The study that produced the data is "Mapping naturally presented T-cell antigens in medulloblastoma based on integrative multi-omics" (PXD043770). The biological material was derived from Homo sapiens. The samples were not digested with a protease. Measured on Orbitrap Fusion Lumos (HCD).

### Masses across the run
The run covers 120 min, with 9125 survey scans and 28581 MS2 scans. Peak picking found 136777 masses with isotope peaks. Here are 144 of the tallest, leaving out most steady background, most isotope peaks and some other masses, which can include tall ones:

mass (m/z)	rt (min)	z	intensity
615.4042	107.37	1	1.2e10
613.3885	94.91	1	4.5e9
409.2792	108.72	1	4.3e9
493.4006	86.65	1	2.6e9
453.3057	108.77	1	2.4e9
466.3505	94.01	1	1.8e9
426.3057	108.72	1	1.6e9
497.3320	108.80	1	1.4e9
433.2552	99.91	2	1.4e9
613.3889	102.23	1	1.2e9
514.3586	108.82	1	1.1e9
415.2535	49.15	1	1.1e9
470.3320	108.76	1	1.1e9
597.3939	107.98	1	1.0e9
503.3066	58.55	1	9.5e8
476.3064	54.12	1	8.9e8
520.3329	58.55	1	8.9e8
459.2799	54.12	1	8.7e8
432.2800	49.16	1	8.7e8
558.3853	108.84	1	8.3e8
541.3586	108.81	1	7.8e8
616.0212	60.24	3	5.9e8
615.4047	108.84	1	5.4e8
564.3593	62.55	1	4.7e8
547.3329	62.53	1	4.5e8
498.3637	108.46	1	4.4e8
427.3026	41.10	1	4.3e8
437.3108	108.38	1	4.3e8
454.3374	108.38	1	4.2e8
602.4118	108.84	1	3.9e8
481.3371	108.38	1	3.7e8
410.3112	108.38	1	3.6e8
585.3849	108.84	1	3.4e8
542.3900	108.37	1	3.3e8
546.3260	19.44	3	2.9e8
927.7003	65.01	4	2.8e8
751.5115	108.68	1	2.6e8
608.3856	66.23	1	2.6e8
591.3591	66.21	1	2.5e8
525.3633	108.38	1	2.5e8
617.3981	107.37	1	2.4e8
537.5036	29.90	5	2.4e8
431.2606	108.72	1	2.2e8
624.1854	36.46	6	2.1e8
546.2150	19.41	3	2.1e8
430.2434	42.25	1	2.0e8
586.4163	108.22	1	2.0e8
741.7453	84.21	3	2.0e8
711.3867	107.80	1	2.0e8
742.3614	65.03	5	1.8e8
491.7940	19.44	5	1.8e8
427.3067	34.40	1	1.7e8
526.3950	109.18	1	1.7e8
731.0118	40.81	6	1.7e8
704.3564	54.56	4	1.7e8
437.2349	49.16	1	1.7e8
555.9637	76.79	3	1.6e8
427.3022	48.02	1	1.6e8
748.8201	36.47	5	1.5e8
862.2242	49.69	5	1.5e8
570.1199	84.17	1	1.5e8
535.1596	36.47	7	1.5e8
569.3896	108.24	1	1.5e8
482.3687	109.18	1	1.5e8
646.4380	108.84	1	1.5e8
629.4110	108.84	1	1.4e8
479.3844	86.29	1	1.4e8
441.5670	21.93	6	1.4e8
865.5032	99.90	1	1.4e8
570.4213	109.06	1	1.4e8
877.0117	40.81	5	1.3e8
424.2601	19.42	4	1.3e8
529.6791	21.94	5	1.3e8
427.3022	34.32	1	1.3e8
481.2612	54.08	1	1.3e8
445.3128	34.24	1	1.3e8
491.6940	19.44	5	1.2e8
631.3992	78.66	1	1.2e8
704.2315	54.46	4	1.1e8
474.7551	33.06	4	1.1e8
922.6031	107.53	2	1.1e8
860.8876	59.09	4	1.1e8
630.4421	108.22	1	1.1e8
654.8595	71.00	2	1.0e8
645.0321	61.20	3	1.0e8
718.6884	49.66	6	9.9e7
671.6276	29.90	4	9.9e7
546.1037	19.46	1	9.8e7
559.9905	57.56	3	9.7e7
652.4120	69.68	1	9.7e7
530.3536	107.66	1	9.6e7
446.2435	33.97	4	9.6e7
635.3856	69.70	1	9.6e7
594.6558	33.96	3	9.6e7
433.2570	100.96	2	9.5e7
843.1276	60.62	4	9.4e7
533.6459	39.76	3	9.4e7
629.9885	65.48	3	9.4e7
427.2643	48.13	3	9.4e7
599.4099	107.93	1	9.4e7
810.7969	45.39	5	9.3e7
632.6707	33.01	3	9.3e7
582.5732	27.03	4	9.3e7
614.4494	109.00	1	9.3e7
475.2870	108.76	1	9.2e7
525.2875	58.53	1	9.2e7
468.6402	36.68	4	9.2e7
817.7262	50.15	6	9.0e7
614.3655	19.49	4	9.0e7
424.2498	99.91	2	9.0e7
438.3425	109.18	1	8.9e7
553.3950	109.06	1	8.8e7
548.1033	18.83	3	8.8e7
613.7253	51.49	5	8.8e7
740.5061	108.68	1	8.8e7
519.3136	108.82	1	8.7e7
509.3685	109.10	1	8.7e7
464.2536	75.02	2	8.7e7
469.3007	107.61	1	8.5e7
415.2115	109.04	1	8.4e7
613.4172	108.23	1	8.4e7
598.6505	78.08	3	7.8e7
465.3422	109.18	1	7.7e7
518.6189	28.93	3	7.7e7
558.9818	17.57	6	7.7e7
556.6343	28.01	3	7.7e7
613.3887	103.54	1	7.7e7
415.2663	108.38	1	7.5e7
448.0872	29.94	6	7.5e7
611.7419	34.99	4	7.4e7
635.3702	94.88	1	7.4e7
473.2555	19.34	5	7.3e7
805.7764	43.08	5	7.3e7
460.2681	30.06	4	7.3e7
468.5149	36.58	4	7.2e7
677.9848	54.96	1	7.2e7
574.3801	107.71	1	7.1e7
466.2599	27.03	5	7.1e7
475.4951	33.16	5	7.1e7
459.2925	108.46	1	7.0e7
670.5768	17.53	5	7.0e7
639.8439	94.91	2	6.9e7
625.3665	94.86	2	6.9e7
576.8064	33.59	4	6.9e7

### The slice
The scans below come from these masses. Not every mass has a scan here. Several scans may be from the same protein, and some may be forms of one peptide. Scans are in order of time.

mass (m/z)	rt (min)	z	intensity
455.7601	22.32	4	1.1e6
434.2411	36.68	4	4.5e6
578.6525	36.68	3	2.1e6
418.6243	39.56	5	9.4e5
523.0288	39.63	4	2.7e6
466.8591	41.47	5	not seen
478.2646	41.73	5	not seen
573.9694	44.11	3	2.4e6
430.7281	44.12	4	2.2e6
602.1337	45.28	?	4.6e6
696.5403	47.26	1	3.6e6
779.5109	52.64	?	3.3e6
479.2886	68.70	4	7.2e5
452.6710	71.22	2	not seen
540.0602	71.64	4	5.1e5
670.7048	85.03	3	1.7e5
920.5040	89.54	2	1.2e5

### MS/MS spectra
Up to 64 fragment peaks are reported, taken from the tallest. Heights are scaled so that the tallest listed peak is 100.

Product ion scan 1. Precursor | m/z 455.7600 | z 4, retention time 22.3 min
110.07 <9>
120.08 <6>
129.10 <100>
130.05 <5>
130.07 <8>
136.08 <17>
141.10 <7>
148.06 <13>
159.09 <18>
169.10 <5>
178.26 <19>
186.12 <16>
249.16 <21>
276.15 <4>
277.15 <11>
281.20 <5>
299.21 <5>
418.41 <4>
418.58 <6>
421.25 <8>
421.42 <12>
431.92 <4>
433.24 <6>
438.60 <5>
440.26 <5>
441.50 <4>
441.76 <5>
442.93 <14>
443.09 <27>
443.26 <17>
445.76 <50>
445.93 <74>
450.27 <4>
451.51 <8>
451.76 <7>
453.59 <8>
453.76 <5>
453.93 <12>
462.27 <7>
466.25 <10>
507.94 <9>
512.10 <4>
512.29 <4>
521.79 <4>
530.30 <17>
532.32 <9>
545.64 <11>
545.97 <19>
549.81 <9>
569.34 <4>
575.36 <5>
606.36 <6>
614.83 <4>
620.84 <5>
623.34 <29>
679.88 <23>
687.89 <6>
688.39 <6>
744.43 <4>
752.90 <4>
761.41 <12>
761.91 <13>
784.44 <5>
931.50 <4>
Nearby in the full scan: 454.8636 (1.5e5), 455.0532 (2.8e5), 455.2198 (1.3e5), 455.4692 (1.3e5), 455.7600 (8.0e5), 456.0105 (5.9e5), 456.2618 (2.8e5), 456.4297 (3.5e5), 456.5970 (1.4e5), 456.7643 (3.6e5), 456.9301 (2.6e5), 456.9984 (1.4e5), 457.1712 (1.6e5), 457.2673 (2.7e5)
First choice: GKIYIWKGRKANEKE (0.99)
Source protein: Macrophage-capping protein (CAPG, P40121)
Assignments: 130.05 is y1-H2O, 136.08 is imm Y, 141.10 is b3-H2O++, 148.06 is y1, 159.09 is imm W, 169.10 is b2-NH3, 186.12 is b2, 276.15 is y2, 281.20 is b3-H2O, 299.21 is b3, 441.50 is y14++++, 451.51 is precursor-NH3++++, 451.76 is precursor-NH3++++ iso1, 453.59 is y11+++, 453.93 is y11+++ iso1, 462.27 is b4, 466.25 is y8++, 507.94 is y12+++, 521.79 is y9-NH3++, 530.30 is y9++, 545.64 is y13+++, 545.97 is y13+++ iso1, 575.36 is b5, 614.83 is y10-NH3++, 623.34 is y10++, 679.88 is y11++, 752.90 is y12-NH3++, 761.41 is y12++, 761.91 is y12++ iso1, 931.50 is y8

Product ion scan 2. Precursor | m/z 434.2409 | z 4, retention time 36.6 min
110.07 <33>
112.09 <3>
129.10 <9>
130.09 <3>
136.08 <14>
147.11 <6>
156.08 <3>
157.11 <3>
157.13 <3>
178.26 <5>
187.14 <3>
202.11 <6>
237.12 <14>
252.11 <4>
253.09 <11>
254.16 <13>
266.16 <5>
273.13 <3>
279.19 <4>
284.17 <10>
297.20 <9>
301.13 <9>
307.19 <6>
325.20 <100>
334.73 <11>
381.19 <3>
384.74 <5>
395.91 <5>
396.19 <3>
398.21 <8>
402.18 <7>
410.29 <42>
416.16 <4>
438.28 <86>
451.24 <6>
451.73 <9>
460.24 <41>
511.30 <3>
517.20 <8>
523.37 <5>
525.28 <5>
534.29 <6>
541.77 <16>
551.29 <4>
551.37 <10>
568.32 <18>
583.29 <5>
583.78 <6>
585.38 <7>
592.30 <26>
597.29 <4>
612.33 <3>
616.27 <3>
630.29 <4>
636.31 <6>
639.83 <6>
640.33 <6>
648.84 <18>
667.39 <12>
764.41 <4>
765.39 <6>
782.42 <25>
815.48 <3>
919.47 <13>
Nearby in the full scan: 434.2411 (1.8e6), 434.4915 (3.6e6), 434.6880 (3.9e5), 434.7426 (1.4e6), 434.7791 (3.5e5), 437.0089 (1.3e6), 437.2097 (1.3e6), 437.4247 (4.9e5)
First choice: RPAILTYHDVGLNHK (0.99)
Source protein: Protein NDRG4 (NDRG4, Q9ULP0)
Assignments: 110.07 is imm H, 112.09 is imm R-NH3, 129.10 is y1-H2O, 130.09 is y1-NH3, 136.08 is imm Y, 147.11 is y1, 252.11 is int(NH), 253.09 is int(HD), 254.16 is b2, 266.16 is y2-H2O, 273.13 is int(YH-CO), 284.17 is y2, 297.20 is a3, 301.13 is int(YH), 307.19 is b3-H2O, 325.20 is b3, 381.19 is y3-NH3, 398.21 is y3, 402.18 is int(TYH), 410.29 is a4, 416.16 is int(YHD), 438.28 is b4, 451.24 is y8-H2O++, 451.73 is y8-NH3++, 460.24 is y8++, 511.30 is y4, 517.20 is int(TYHD), 523.37 is a5, 525.28 is b9-H2O++, 534.29 is b9++, 541.77 is y9++, 551.29 is y5-NH3, 551.37 is b5, 568.32 is y5, 583.29 is y10-H2O++, 583.78 is y10-NH3++, 592.30 is y10++, 612.33 is b11++, 639.83 is y11-H2O++, 640.33 is y11-NH3++, 648.84 is y11++, 667.39 is y6, 764.41 is y7-H2O, 765.39 is y7-NH3, 782.42 is y7, 815.48 is b7, 919.47 is y8

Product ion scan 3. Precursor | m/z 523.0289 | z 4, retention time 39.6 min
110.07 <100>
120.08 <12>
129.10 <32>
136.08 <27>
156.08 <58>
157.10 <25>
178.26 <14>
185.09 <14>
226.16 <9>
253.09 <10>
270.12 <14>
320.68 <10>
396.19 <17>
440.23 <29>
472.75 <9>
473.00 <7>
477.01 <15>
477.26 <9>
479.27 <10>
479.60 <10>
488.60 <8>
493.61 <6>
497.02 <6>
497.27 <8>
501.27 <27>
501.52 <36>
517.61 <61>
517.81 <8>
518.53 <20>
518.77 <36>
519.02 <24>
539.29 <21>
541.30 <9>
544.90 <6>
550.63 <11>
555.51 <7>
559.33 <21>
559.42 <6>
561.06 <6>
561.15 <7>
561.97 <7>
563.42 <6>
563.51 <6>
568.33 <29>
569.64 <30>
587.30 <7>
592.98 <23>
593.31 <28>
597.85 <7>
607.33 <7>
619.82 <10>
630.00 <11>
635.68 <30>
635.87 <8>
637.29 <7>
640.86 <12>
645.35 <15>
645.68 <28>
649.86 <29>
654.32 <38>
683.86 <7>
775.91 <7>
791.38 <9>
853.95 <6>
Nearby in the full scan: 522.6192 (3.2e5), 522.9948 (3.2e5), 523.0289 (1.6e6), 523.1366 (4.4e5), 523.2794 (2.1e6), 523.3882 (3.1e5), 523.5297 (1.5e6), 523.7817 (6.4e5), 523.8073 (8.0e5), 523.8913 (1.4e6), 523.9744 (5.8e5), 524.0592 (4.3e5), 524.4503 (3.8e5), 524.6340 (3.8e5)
First choice: SPKGNRPAILTYHDVGLNH (0.99)
Source protein: Protein NDRG4 (NDRG4, Q9ULP0)
Assignments: 110.07 is imm H, 136.08 is imm Y, 156.08 is y1, 157.10 is b3++, 185.09 is b2, 226.16 is int(PK), 253.09 is y2-NH3, 270.12 is y2, 320.68 is b6++, 396.19 is y7++, 440.23 is y4, 477.01 is y17++++, 477.26 is y17++++ iso1, 479.27 is b13+++, 479.60 is b13+++ iso1, 501.27 is y18++++, 501.52 is y18++++ iso1, 517.61 is b14+++, 517.81 is b10++, 518.53 is precursor-H2O++++, 518.77 is precursor-NH3++++, 519.02 is precursor-NH3++++ iso1, 539.29 is y5, 550.63 is b15+++, 559.33 is b11-H2O++, 568.33 is b11++, 569.64 is b16+++, 592.98 is y16+++, 593.31 is y16+++ iso1, 607.33 is b17+++, 635.68 is y17+++, 637.29 is y6-NH3, 640.86 is b12-H2O++, 645.35 is b18+++, 645.68 is b18+++ iso1, 649.86 is b12++, 654.32 is y6, 775.91 is b14++, 791.38 is y7, 853.95 is b16++

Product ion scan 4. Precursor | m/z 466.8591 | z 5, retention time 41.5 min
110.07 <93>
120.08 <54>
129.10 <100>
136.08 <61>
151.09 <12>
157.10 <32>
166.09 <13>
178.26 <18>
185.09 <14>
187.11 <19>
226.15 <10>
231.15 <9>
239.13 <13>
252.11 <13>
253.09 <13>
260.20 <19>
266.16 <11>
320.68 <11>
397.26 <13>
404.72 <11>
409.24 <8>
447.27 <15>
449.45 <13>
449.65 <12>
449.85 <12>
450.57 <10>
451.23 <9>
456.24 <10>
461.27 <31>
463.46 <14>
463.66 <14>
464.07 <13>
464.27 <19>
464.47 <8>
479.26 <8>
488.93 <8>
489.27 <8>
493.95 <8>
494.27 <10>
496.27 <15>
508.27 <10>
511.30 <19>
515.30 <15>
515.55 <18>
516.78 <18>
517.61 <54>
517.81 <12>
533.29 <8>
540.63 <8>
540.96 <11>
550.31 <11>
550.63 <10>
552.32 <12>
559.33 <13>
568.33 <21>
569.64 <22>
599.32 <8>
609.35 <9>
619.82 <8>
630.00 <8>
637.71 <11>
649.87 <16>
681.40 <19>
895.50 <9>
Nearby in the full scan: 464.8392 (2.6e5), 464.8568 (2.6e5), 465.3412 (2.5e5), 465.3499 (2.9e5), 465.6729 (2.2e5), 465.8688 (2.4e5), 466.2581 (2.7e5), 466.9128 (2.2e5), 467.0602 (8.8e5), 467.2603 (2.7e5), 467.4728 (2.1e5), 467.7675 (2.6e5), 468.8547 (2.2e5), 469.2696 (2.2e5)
Against scan 3, this peptide measures about 241.17 Da heavier. The peaks in common include scan 3's b6++, b10++, b11++, b12++, b13+++, b14+++, b15+++ and b16+++. Shifted by that mass, divided by the ion's charge: scan 3's y1 to 397.26 (y3 here), y2 to 511.30 (y4 here), y4 to 681.40 (y6 here), y6 to 895.50 (y8 here), y7++ to 516.78 (y9++ here).
First choice: SPKGNRPAILTYHDVGLNHKL (0.99)
Source protein: Protein NDRG4 (NDRG4, Q9ULP0)
Assignments: 110.07 is imm H, 136.08 is imm Y, 157.10 is b3++, 185.09 is b2, 226.15 is int(PK), 252.11 is int(NH), 253.09 is int(HD), 260.20 is y2, 266.16 is int(HK), 320.68 is b6++, 397.26 is y3, 404.72 is b8++, 449.45 is y20^5, 449.65 is y20^5 iso1, 449.85 is y20^5 iso2, 461.27 is b9++, 463.46 is precursor-NH3^5, 463.66 is precursor-NH3^5 iso1, 479.26 is b13+++, 494.27 is y4-NH3, 508.27 is y9-NH3++, 511.30 is y4, 516.78 is y9++, 517.61 is b14+++, 517.81 is b10++, 550.63 is b15+++, 559.33 is b11-H2O++, 568.33 is b11++, 569.64 is b16+++, 649.87 is b12++, 681.40 is y6, 895.50 is y8

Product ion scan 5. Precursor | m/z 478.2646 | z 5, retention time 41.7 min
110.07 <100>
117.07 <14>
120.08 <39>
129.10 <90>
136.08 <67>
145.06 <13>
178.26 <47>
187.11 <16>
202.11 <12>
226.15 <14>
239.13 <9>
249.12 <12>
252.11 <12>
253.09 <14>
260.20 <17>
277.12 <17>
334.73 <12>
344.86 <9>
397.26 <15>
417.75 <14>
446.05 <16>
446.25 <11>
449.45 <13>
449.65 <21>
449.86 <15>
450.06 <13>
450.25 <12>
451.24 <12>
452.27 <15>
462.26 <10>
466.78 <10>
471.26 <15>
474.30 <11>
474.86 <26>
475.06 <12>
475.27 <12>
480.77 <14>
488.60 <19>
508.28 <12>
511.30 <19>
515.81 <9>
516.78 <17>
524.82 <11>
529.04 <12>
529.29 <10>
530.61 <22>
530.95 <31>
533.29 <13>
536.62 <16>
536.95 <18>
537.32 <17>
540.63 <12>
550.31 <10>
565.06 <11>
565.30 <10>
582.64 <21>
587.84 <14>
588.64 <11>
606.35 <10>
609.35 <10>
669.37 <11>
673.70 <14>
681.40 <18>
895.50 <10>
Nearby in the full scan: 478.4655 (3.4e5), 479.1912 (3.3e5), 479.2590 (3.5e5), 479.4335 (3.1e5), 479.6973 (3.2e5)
Relative to scan 4, this peptide measures about 57.03 Da heavier. Recurring here: scan 4's y2, y3, y4, y6, y8, y9++ and y20^5. Shifted by that mass, divided by the ion's charge: that scan's b14+++ to 536.62 (b15+++ here), b16+++ to 588.64 (b17+++ here).
First choice: GSPKGNRPAILTYHDVGLNHKL (0.90)
Source protein: Protein NDRG4 (NDRG4, Q9ULP0)
Assignments: 110.07 is imm H, 117.07 is a2, 136.08 is imm Y, 145.06 is b2, 260.20 is y2, 344.86 is y9+++, 397.26 is y3, 449.45 is y20^5, 449.65 is y20^5 iso1, 449.86 is y20^5 iso2, 450.06 is y20^5 iso3, 474.86 is precursor-NH3^5, 475.06 is precursor-NH3^5 iso1, 475.27 is precursor-NH3^5 iso2, 480.77 is b10-H2O++, 508.28 is y13+++, 511.30 is y4, 516.78 is y9++, 536.62 is b15+++, 536.95 is b15+++ iso1, 537.32 is b11-H2O++, 587.84 is b12-H2O++, 588.64 is b17+++, 669.37 is b13-H2O++, 681.40 is y6, 895.50 is y8

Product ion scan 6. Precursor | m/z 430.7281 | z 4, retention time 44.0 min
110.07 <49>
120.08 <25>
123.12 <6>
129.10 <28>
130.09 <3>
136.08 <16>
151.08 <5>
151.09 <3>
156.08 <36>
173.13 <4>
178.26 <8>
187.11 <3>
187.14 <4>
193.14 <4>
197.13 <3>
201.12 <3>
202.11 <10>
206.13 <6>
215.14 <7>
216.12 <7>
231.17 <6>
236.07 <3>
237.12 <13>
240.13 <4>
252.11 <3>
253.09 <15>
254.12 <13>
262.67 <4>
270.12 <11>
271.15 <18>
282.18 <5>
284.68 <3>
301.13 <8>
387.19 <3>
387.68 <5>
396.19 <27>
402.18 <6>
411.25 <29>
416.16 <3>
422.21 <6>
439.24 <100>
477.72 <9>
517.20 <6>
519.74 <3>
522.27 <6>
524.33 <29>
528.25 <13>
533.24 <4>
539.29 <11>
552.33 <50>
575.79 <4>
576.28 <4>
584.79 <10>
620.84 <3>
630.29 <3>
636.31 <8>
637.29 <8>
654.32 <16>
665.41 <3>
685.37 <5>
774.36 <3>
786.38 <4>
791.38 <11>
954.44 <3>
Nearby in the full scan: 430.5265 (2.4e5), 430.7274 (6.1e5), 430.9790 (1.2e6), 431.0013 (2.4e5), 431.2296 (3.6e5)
Compared with scan 3, this peptide measures about 369.20 Da lighter. Shared peaks include that scan's y1, y2, y5, y6, y7 and y7++.
First choice: NRPAILTYHDVGLNH (0.99)
Source protein: Protein NDRG4 (NDRG4, Q9ULP0)
Assignments: 110.07 is imm H, 136.08 is imm Y, 156.08 is y1, 187.14 is int(LT-CO), 197.13 is int(LT-H2O), 215.14 is int(LT), 252.11 is y2-H2O, 253.09 is y2-NH3, 254.12 is b2-NH3, 270.12 is y2, 271.15 is b2, 282.18 is int(PAI), 301.13 is int(YH), 387.19 is y7-H2O++, 387.68 is y7-NH3++, 396.19 is y7++, 402.18 is int(TYH), 411.25 is a4, 416.16 is int(YHD), 422.21 is b4-NH3, 439.24 is b4, 477.72 is y8++, 517.20 is int(TYHD), 519.74 is y9-NH3++, 522.27 is y5-NH3, 524.33 is a5, 528.25 is y9++, 539.29 is y5, 552.33 is b5, 575.79 is y10-H2O++, 576.28 is y10-NH3++, 584.79 is y10++, 636.31 is y6-H2O, 637.29 is y6-NH3, 654.32 is y6, 665.41 is b6, 774.36 is y7-NH3, 791.38 is y7, 954.44 is y8

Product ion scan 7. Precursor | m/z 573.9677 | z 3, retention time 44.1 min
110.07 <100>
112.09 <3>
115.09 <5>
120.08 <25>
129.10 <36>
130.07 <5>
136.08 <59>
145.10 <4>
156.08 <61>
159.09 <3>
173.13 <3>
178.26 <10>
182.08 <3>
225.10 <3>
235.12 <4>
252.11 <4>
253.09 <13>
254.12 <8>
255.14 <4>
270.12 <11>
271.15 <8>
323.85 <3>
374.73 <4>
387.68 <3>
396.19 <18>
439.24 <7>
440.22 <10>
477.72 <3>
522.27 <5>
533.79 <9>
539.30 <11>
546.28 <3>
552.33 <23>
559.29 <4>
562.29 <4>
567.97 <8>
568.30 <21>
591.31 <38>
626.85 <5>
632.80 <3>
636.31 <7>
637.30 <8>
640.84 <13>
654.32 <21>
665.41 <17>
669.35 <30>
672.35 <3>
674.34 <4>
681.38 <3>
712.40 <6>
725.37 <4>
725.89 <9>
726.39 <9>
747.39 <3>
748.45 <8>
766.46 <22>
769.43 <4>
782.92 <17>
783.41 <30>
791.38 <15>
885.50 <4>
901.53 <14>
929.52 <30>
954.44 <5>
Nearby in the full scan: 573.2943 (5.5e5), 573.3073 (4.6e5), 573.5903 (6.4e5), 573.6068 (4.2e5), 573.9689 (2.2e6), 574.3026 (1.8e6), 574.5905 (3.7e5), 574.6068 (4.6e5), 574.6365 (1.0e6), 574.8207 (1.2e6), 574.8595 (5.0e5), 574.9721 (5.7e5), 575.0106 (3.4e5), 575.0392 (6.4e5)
The same neutral mass as scan 6, in a different charge state and at about the same time. Shared peaks include that scan's y1, y2, y5, y6, y7, y7++, y8 and y8++.
First choice: NRPAILTYHDVGLNH (0.99)
Source protein: Protein NDRG4 (NDRG4, Q9ULP0)
Assignments: 110.07 is imm H, 112.09 is imm R-NH3, 136.08 is imm Y, 156.08 is y1, 252.11 is y2-H2O, 253.09 is y2-NH3, 254.12 is b2-NH3, 270.12 is y2, 271.15 is b2, 374.73 is b7-H2O++, 387.68 is y7-NH3++, 396.19 is y7++, 439.24 is b4, 440.22 is y4, 477.72 is y8++, 522.27 is y5-NH3, 533.79 is b9++, 539.30 is y5, 552.33 is b5, 567.97 is precursor-H2O+++, 568.30 is precursor-NH3+++, 591.31 is b10++, 636.31 is y6-H2O, 637.30 is y6-NH3, 640.84 is b11++, 654.32 is y6, 665.41 is b6, 669.35 is b12++, 725.37 is y13++, 725.89 is b13++, 726.39 is b13++ iso1, 748.45 is b7-H2O, 766.46 is b7, 782.92 is b14++, 783.41 is b14++ iso1, 791.38 is y7, 901.53 is a8, 929.52 is b8, 954.44 is y8

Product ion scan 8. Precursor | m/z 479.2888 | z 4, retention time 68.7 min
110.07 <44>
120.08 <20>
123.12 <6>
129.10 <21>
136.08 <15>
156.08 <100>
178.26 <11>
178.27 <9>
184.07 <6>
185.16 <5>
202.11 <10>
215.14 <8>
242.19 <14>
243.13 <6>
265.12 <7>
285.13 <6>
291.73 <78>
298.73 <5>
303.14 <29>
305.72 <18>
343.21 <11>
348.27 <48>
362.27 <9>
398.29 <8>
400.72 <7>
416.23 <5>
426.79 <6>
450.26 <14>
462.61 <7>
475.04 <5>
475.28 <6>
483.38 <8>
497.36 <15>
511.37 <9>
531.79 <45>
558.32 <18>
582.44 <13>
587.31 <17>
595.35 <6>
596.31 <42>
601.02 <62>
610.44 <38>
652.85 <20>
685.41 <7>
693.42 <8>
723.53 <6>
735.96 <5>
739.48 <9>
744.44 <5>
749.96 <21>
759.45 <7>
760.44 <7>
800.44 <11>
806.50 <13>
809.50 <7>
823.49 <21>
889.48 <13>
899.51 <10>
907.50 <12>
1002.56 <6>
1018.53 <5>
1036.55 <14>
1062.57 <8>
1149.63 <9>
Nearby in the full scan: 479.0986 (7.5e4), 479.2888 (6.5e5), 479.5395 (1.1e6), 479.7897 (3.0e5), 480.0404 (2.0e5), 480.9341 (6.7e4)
First choice: LKRIVIEYVDRIIFH (0.99)
Source protein: Complement factor I (CFI, P05156)
Assignments: 110.07 is imm H, 120.08 is imm F, 136.08 is imm Y, 156.08 is y1, 215.14 is int(IE-CO), 243.13 is int(IE), 285.13 is y2-H2O, 303.14 is y2, 305.72 is b5++, 343.21 is y5++, 362.27 is b6++, 398.29 is b3, 400.72 is y6++, 416.23 is y3, 426.79 is b7++, 450.26 is y7++, 462.61 is b11+++, 475.04 is precursor-NH3++++, 475.28 is precursor-NH3++++ iso1, 483.38 is a4, 497.36 is int(KRIV), 511.37 is b4, 531.79 is y8++, 558.32 is y13+++, 582.44 is a5, 587.31 is y9-H2O++, 596.31 is y9++, 601.02 is y14+++, 610.44 is b5, 652.85 is y10++, 685.41 is y5, 693.42 is b11++, 723.53 is b6, 749.96 is b12++, 800.44 is y6, 806.50 is b13++, 899.51 is y7, 1062.57 is y8

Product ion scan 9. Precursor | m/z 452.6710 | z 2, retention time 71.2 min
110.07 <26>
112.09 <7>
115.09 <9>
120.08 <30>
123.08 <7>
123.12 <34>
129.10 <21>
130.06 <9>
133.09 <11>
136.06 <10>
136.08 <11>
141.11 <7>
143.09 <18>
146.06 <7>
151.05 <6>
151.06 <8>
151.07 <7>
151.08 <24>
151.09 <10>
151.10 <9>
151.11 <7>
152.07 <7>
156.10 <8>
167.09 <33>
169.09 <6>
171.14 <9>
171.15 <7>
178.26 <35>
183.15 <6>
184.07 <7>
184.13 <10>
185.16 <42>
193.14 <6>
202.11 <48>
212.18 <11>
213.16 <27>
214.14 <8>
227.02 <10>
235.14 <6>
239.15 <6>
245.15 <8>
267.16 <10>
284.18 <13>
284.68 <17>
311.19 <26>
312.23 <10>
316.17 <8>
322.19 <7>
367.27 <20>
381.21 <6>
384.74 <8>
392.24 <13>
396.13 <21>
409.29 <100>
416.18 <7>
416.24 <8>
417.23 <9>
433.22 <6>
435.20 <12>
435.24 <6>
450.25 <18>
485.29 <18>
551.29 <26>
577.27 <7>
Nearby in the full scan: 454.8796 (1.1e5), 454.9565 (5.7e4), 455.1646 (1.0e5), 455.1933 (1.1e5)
First choice: unassigned

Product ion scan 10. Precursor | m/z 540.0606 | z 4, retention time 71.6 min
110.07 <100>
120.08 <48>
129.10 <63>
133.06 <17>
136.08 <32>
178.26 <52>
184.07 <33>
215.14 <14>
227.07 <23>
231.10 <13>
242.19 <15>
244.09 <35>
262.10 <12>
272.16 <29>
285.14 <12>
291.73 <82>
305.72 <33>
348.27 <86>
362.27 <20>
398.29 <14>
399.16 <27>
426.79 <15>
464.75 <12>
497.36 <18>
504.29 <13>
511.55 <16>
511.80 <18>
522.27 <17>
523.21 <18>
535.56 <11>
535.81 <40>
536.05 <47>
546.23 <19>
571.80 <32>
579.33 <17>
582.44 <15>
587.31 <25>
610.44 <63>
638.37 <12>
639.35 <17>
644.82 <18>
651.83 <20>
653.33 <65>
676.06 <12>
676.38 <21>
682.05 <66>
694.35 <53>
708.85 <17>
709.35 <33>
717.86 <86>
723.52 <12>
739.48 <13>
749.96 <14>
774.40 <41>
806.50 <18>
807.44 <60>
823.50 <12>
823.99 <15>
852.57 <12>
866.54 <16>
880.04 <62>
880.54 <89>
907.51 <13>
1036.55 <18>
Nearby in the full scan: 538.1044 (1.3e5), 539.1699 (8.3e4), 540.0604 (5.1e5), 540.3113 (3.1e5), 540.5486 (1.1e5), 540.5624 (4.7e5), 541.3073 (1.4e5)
Compared with scan 8, this peptide measures about 243.09 Da heavier. Shared peaks include scan 8's b3, b5, b5++, b6, b6++, b7++, b12++ and b13++. Shifted by that mass, divided by the ion's charge: scan 8's y1 to 399.16 (y3 here), y2 to 546.23 (y4 here), y5++ to 464.75 (y7++ here), y6++ to 522.27 (y8++ here), y7++ to 571.80 (y9++ here).
First choice: LKRIVIEYVDRIIFHEN (0.99)
Source protein: Complement factor I (CFI, P05156)
Assignments: 110.07 is imm H, 120.08 is imm F, 133.06 is y1, 136.08 is imm Y, 244.09 is y2-H2O, 262.10 is y2, 285.14 is int(FH), 305.72 is b5++, 362.27 is b6++, 398.29 is b3, 399.16 is y3, 426.79 is b7++, 464.75 is y7++, 497.36 is int(KRIV), 522.27 is y8++, 535.56 is precursor-H2O++++, 535.81 is precursor-NH3++++, 536.05 is precursor-NH3++++ iso1, 546.23 is y4, 571.80 is y9++, 582.44 is a5, 610.44 is b5, 639.35 is y15+++, 644.82 is y10-NH3++, 653.33 is y10++, 682.05 is y16+++, 708.85 is y11-H2O++, 709.35 is y11-NH3++, 717.86 is y11++, 723.52 is b6, 749.96 is b12++, 774.40 is y12++, 806.50 is b13++, 852.57 is b7, 880.04 is b14++, 880.54 is b14++ iso1

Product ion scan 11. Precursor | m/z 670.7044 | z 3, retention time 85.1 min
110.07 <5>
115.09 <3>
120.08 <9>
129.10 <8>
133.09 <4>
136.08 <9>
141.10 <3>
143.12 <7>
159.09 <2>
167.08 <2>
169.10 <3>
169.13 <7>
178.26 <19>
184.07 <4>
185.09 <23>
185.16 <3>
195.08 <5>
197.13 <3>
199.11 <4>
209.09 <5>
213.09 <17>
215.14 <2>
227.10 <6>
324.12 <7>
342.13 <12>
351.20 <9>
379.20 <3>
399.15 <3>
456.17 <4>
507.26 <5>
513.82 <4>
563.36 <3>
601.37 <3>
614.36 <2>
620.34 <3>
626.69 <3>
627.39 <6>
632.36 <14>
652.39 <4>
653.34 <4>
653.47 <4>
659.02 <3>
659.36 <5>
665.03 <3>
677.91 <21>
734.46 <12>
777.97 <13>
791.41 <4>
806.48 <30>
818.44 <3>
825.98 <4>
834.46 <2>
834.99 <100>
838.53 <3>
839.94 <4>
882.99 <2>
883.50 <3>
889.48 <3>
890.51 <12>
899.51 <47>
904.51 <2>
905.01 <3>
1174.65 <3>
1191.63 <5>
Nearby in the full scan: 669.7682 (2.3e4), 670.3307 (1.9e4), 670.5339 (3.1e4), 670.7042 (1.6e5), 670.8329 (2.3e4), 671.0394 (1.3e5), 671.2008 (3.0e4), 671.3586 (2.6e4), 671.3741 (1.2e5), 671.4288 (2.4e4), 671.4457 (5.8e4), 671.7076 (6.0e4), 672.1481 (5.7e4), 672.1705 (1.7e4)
First choice: DPEGGSITQVARVVIERIA (0.99)
Source protein: Spondin-1 (SPON1, Q9HCB6)
Assignments: 185.09 is a2, 195.08 is b2-H2O, 197.13 is int(IT-H2O), 199.11 is int(PE-CO), 209.09 is int(PE-H2O), 213.09 is b2, 215.14 is int(IT), 227.10 is int(PE), 324.12 is b3-H2O, 342.13 is b3, 399.15 is b4, 456.17 is b5, 513.82 is y9++, 563.36 is y10++, 601.37 is y5, 627.39 is y11++, 632.36 is y18+++, 665.03 is precursor-NH3+++, 677.91 is y12++, 734.46 is y13++, 777.97 is y14++, 806.48 is y15++, 825.98 is y16-H2O++, 834.99 is y16++, 890.51 is y17-H2O++, 899.51 is y17++

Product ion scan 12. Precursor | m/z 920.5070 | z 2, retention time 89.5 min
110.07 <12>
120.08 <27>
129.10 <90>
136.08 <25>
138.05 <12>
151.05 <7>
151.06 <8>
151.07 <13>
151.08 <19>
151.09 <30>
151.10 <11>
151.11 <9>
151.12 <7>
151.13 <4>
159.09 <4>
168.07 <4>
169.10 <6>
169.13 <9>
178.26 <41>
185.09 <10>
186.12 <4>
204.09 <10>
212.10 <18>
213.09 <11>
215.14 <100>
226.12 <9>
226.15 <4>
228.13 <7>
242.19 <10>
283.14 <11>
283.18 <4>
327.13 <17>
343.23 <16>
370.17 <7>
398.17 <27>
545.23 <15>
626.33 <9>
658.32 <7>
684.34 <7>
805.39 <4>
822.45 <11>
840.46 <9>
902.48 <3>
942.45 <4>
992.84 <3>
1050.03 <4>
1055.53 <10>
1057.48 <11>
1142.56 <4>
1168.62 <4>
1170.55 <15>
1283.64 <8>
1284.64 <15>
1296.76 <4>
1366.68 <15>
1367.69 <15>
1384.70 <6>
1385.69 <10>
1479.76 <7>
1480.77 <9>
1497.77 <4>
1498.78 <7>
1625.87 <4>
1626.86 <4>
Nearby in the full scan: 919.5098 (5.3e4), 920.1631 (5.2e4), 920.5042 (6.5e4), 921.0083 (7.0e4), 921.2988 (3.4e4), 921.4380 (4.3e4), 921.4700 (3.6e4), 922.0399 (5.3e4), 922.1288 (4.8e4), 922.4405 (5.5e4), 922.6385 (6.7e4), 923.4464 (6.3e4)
First choice: DPNAFLFDHLLTLKPV (0.99)
Source protein: Eukaryotic translation initiation factor 3 subunit M (EIF3M, Q7L2H7)
Assignments: 110.07 is imm H, 120.08 is imm F, 185.09 is a2, 212.10 is int(PN), 213.09 is b2, 215.14 is y2, 226.15 is int(KP), 242.19 is int(LK), 283.14 is int(PNA), 327.13 is b3, 343.23 is y3, 370.17 is a4, 398.17 is b4, 545.23 is b5, 658.32 is b6, 805.39 is b7, 1057.48 is b9, 1142.56 is a10, 1170.55 is b10, 1283.64 is b11, 1366.68 is b12-H2O, 1367.69 is b12-H2O iso1, 1384.70 is b12, 1385.69 is b12 iso1, 1479.76 is b13-H2O, 1480.77 is b13-H2O iso1, 1497.77 is b13, 1498.78 is b13 iso1, 1625.87 is b14

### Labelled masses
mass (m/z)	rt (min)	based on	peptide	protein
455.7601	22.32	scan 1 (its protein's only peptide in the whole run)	GKIYIWKGRKANEKE	CAPG (rests on one peptide)
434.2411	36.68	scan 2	RPAILTYHDVGLNHK	NDRG4
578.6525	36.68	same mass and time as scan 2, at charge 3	RPAILTYHDVGLNHK	NDRG4
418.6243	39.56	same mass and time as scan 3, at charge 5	SPKGNRPAILTYHDVGLNH	NDRG4
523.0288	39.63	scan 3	SPKGNRPAILTYHDVGLNH	NDRG4
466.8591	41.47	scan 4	SPKGNRPAILTYHDVGLNHKL	NDRG4
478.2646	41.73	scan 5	GSPKGNRPAILTYHDVGLNHKL	NDRG4
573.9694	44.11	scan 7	NRPAILTYHDVGLNH	NDRG4
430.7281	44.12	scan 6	NRPAILTYHDVGLNH	NDRG4
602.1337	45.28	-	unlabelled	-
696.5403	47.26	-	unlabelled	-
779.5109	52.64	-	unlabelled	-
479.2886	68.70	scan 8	LKRIVIEYVDRIIFH	CFI
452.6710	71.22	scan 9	unlabelled	-
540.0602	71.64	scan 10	LKRIVIEYVDRIIFHEN	CFI
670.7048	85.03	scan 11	DPEGGSITQVARVVIERIA	SPON1
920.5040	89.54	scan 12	DPNAFLFDHLLTLKPV	EIF3M

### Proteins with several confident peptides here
- Scans 2, 3, 4, 5, 6 and 7: 5 peptides of Protein NDRG4 (NDRG4, Q9ULP0). These scans cover residues 24-45 of its 352 residues.
- Scans 8 and 10: 2 peptides of Complement factor I (CFI, P05156). These scans cover residues 404-420 of its 583 residues.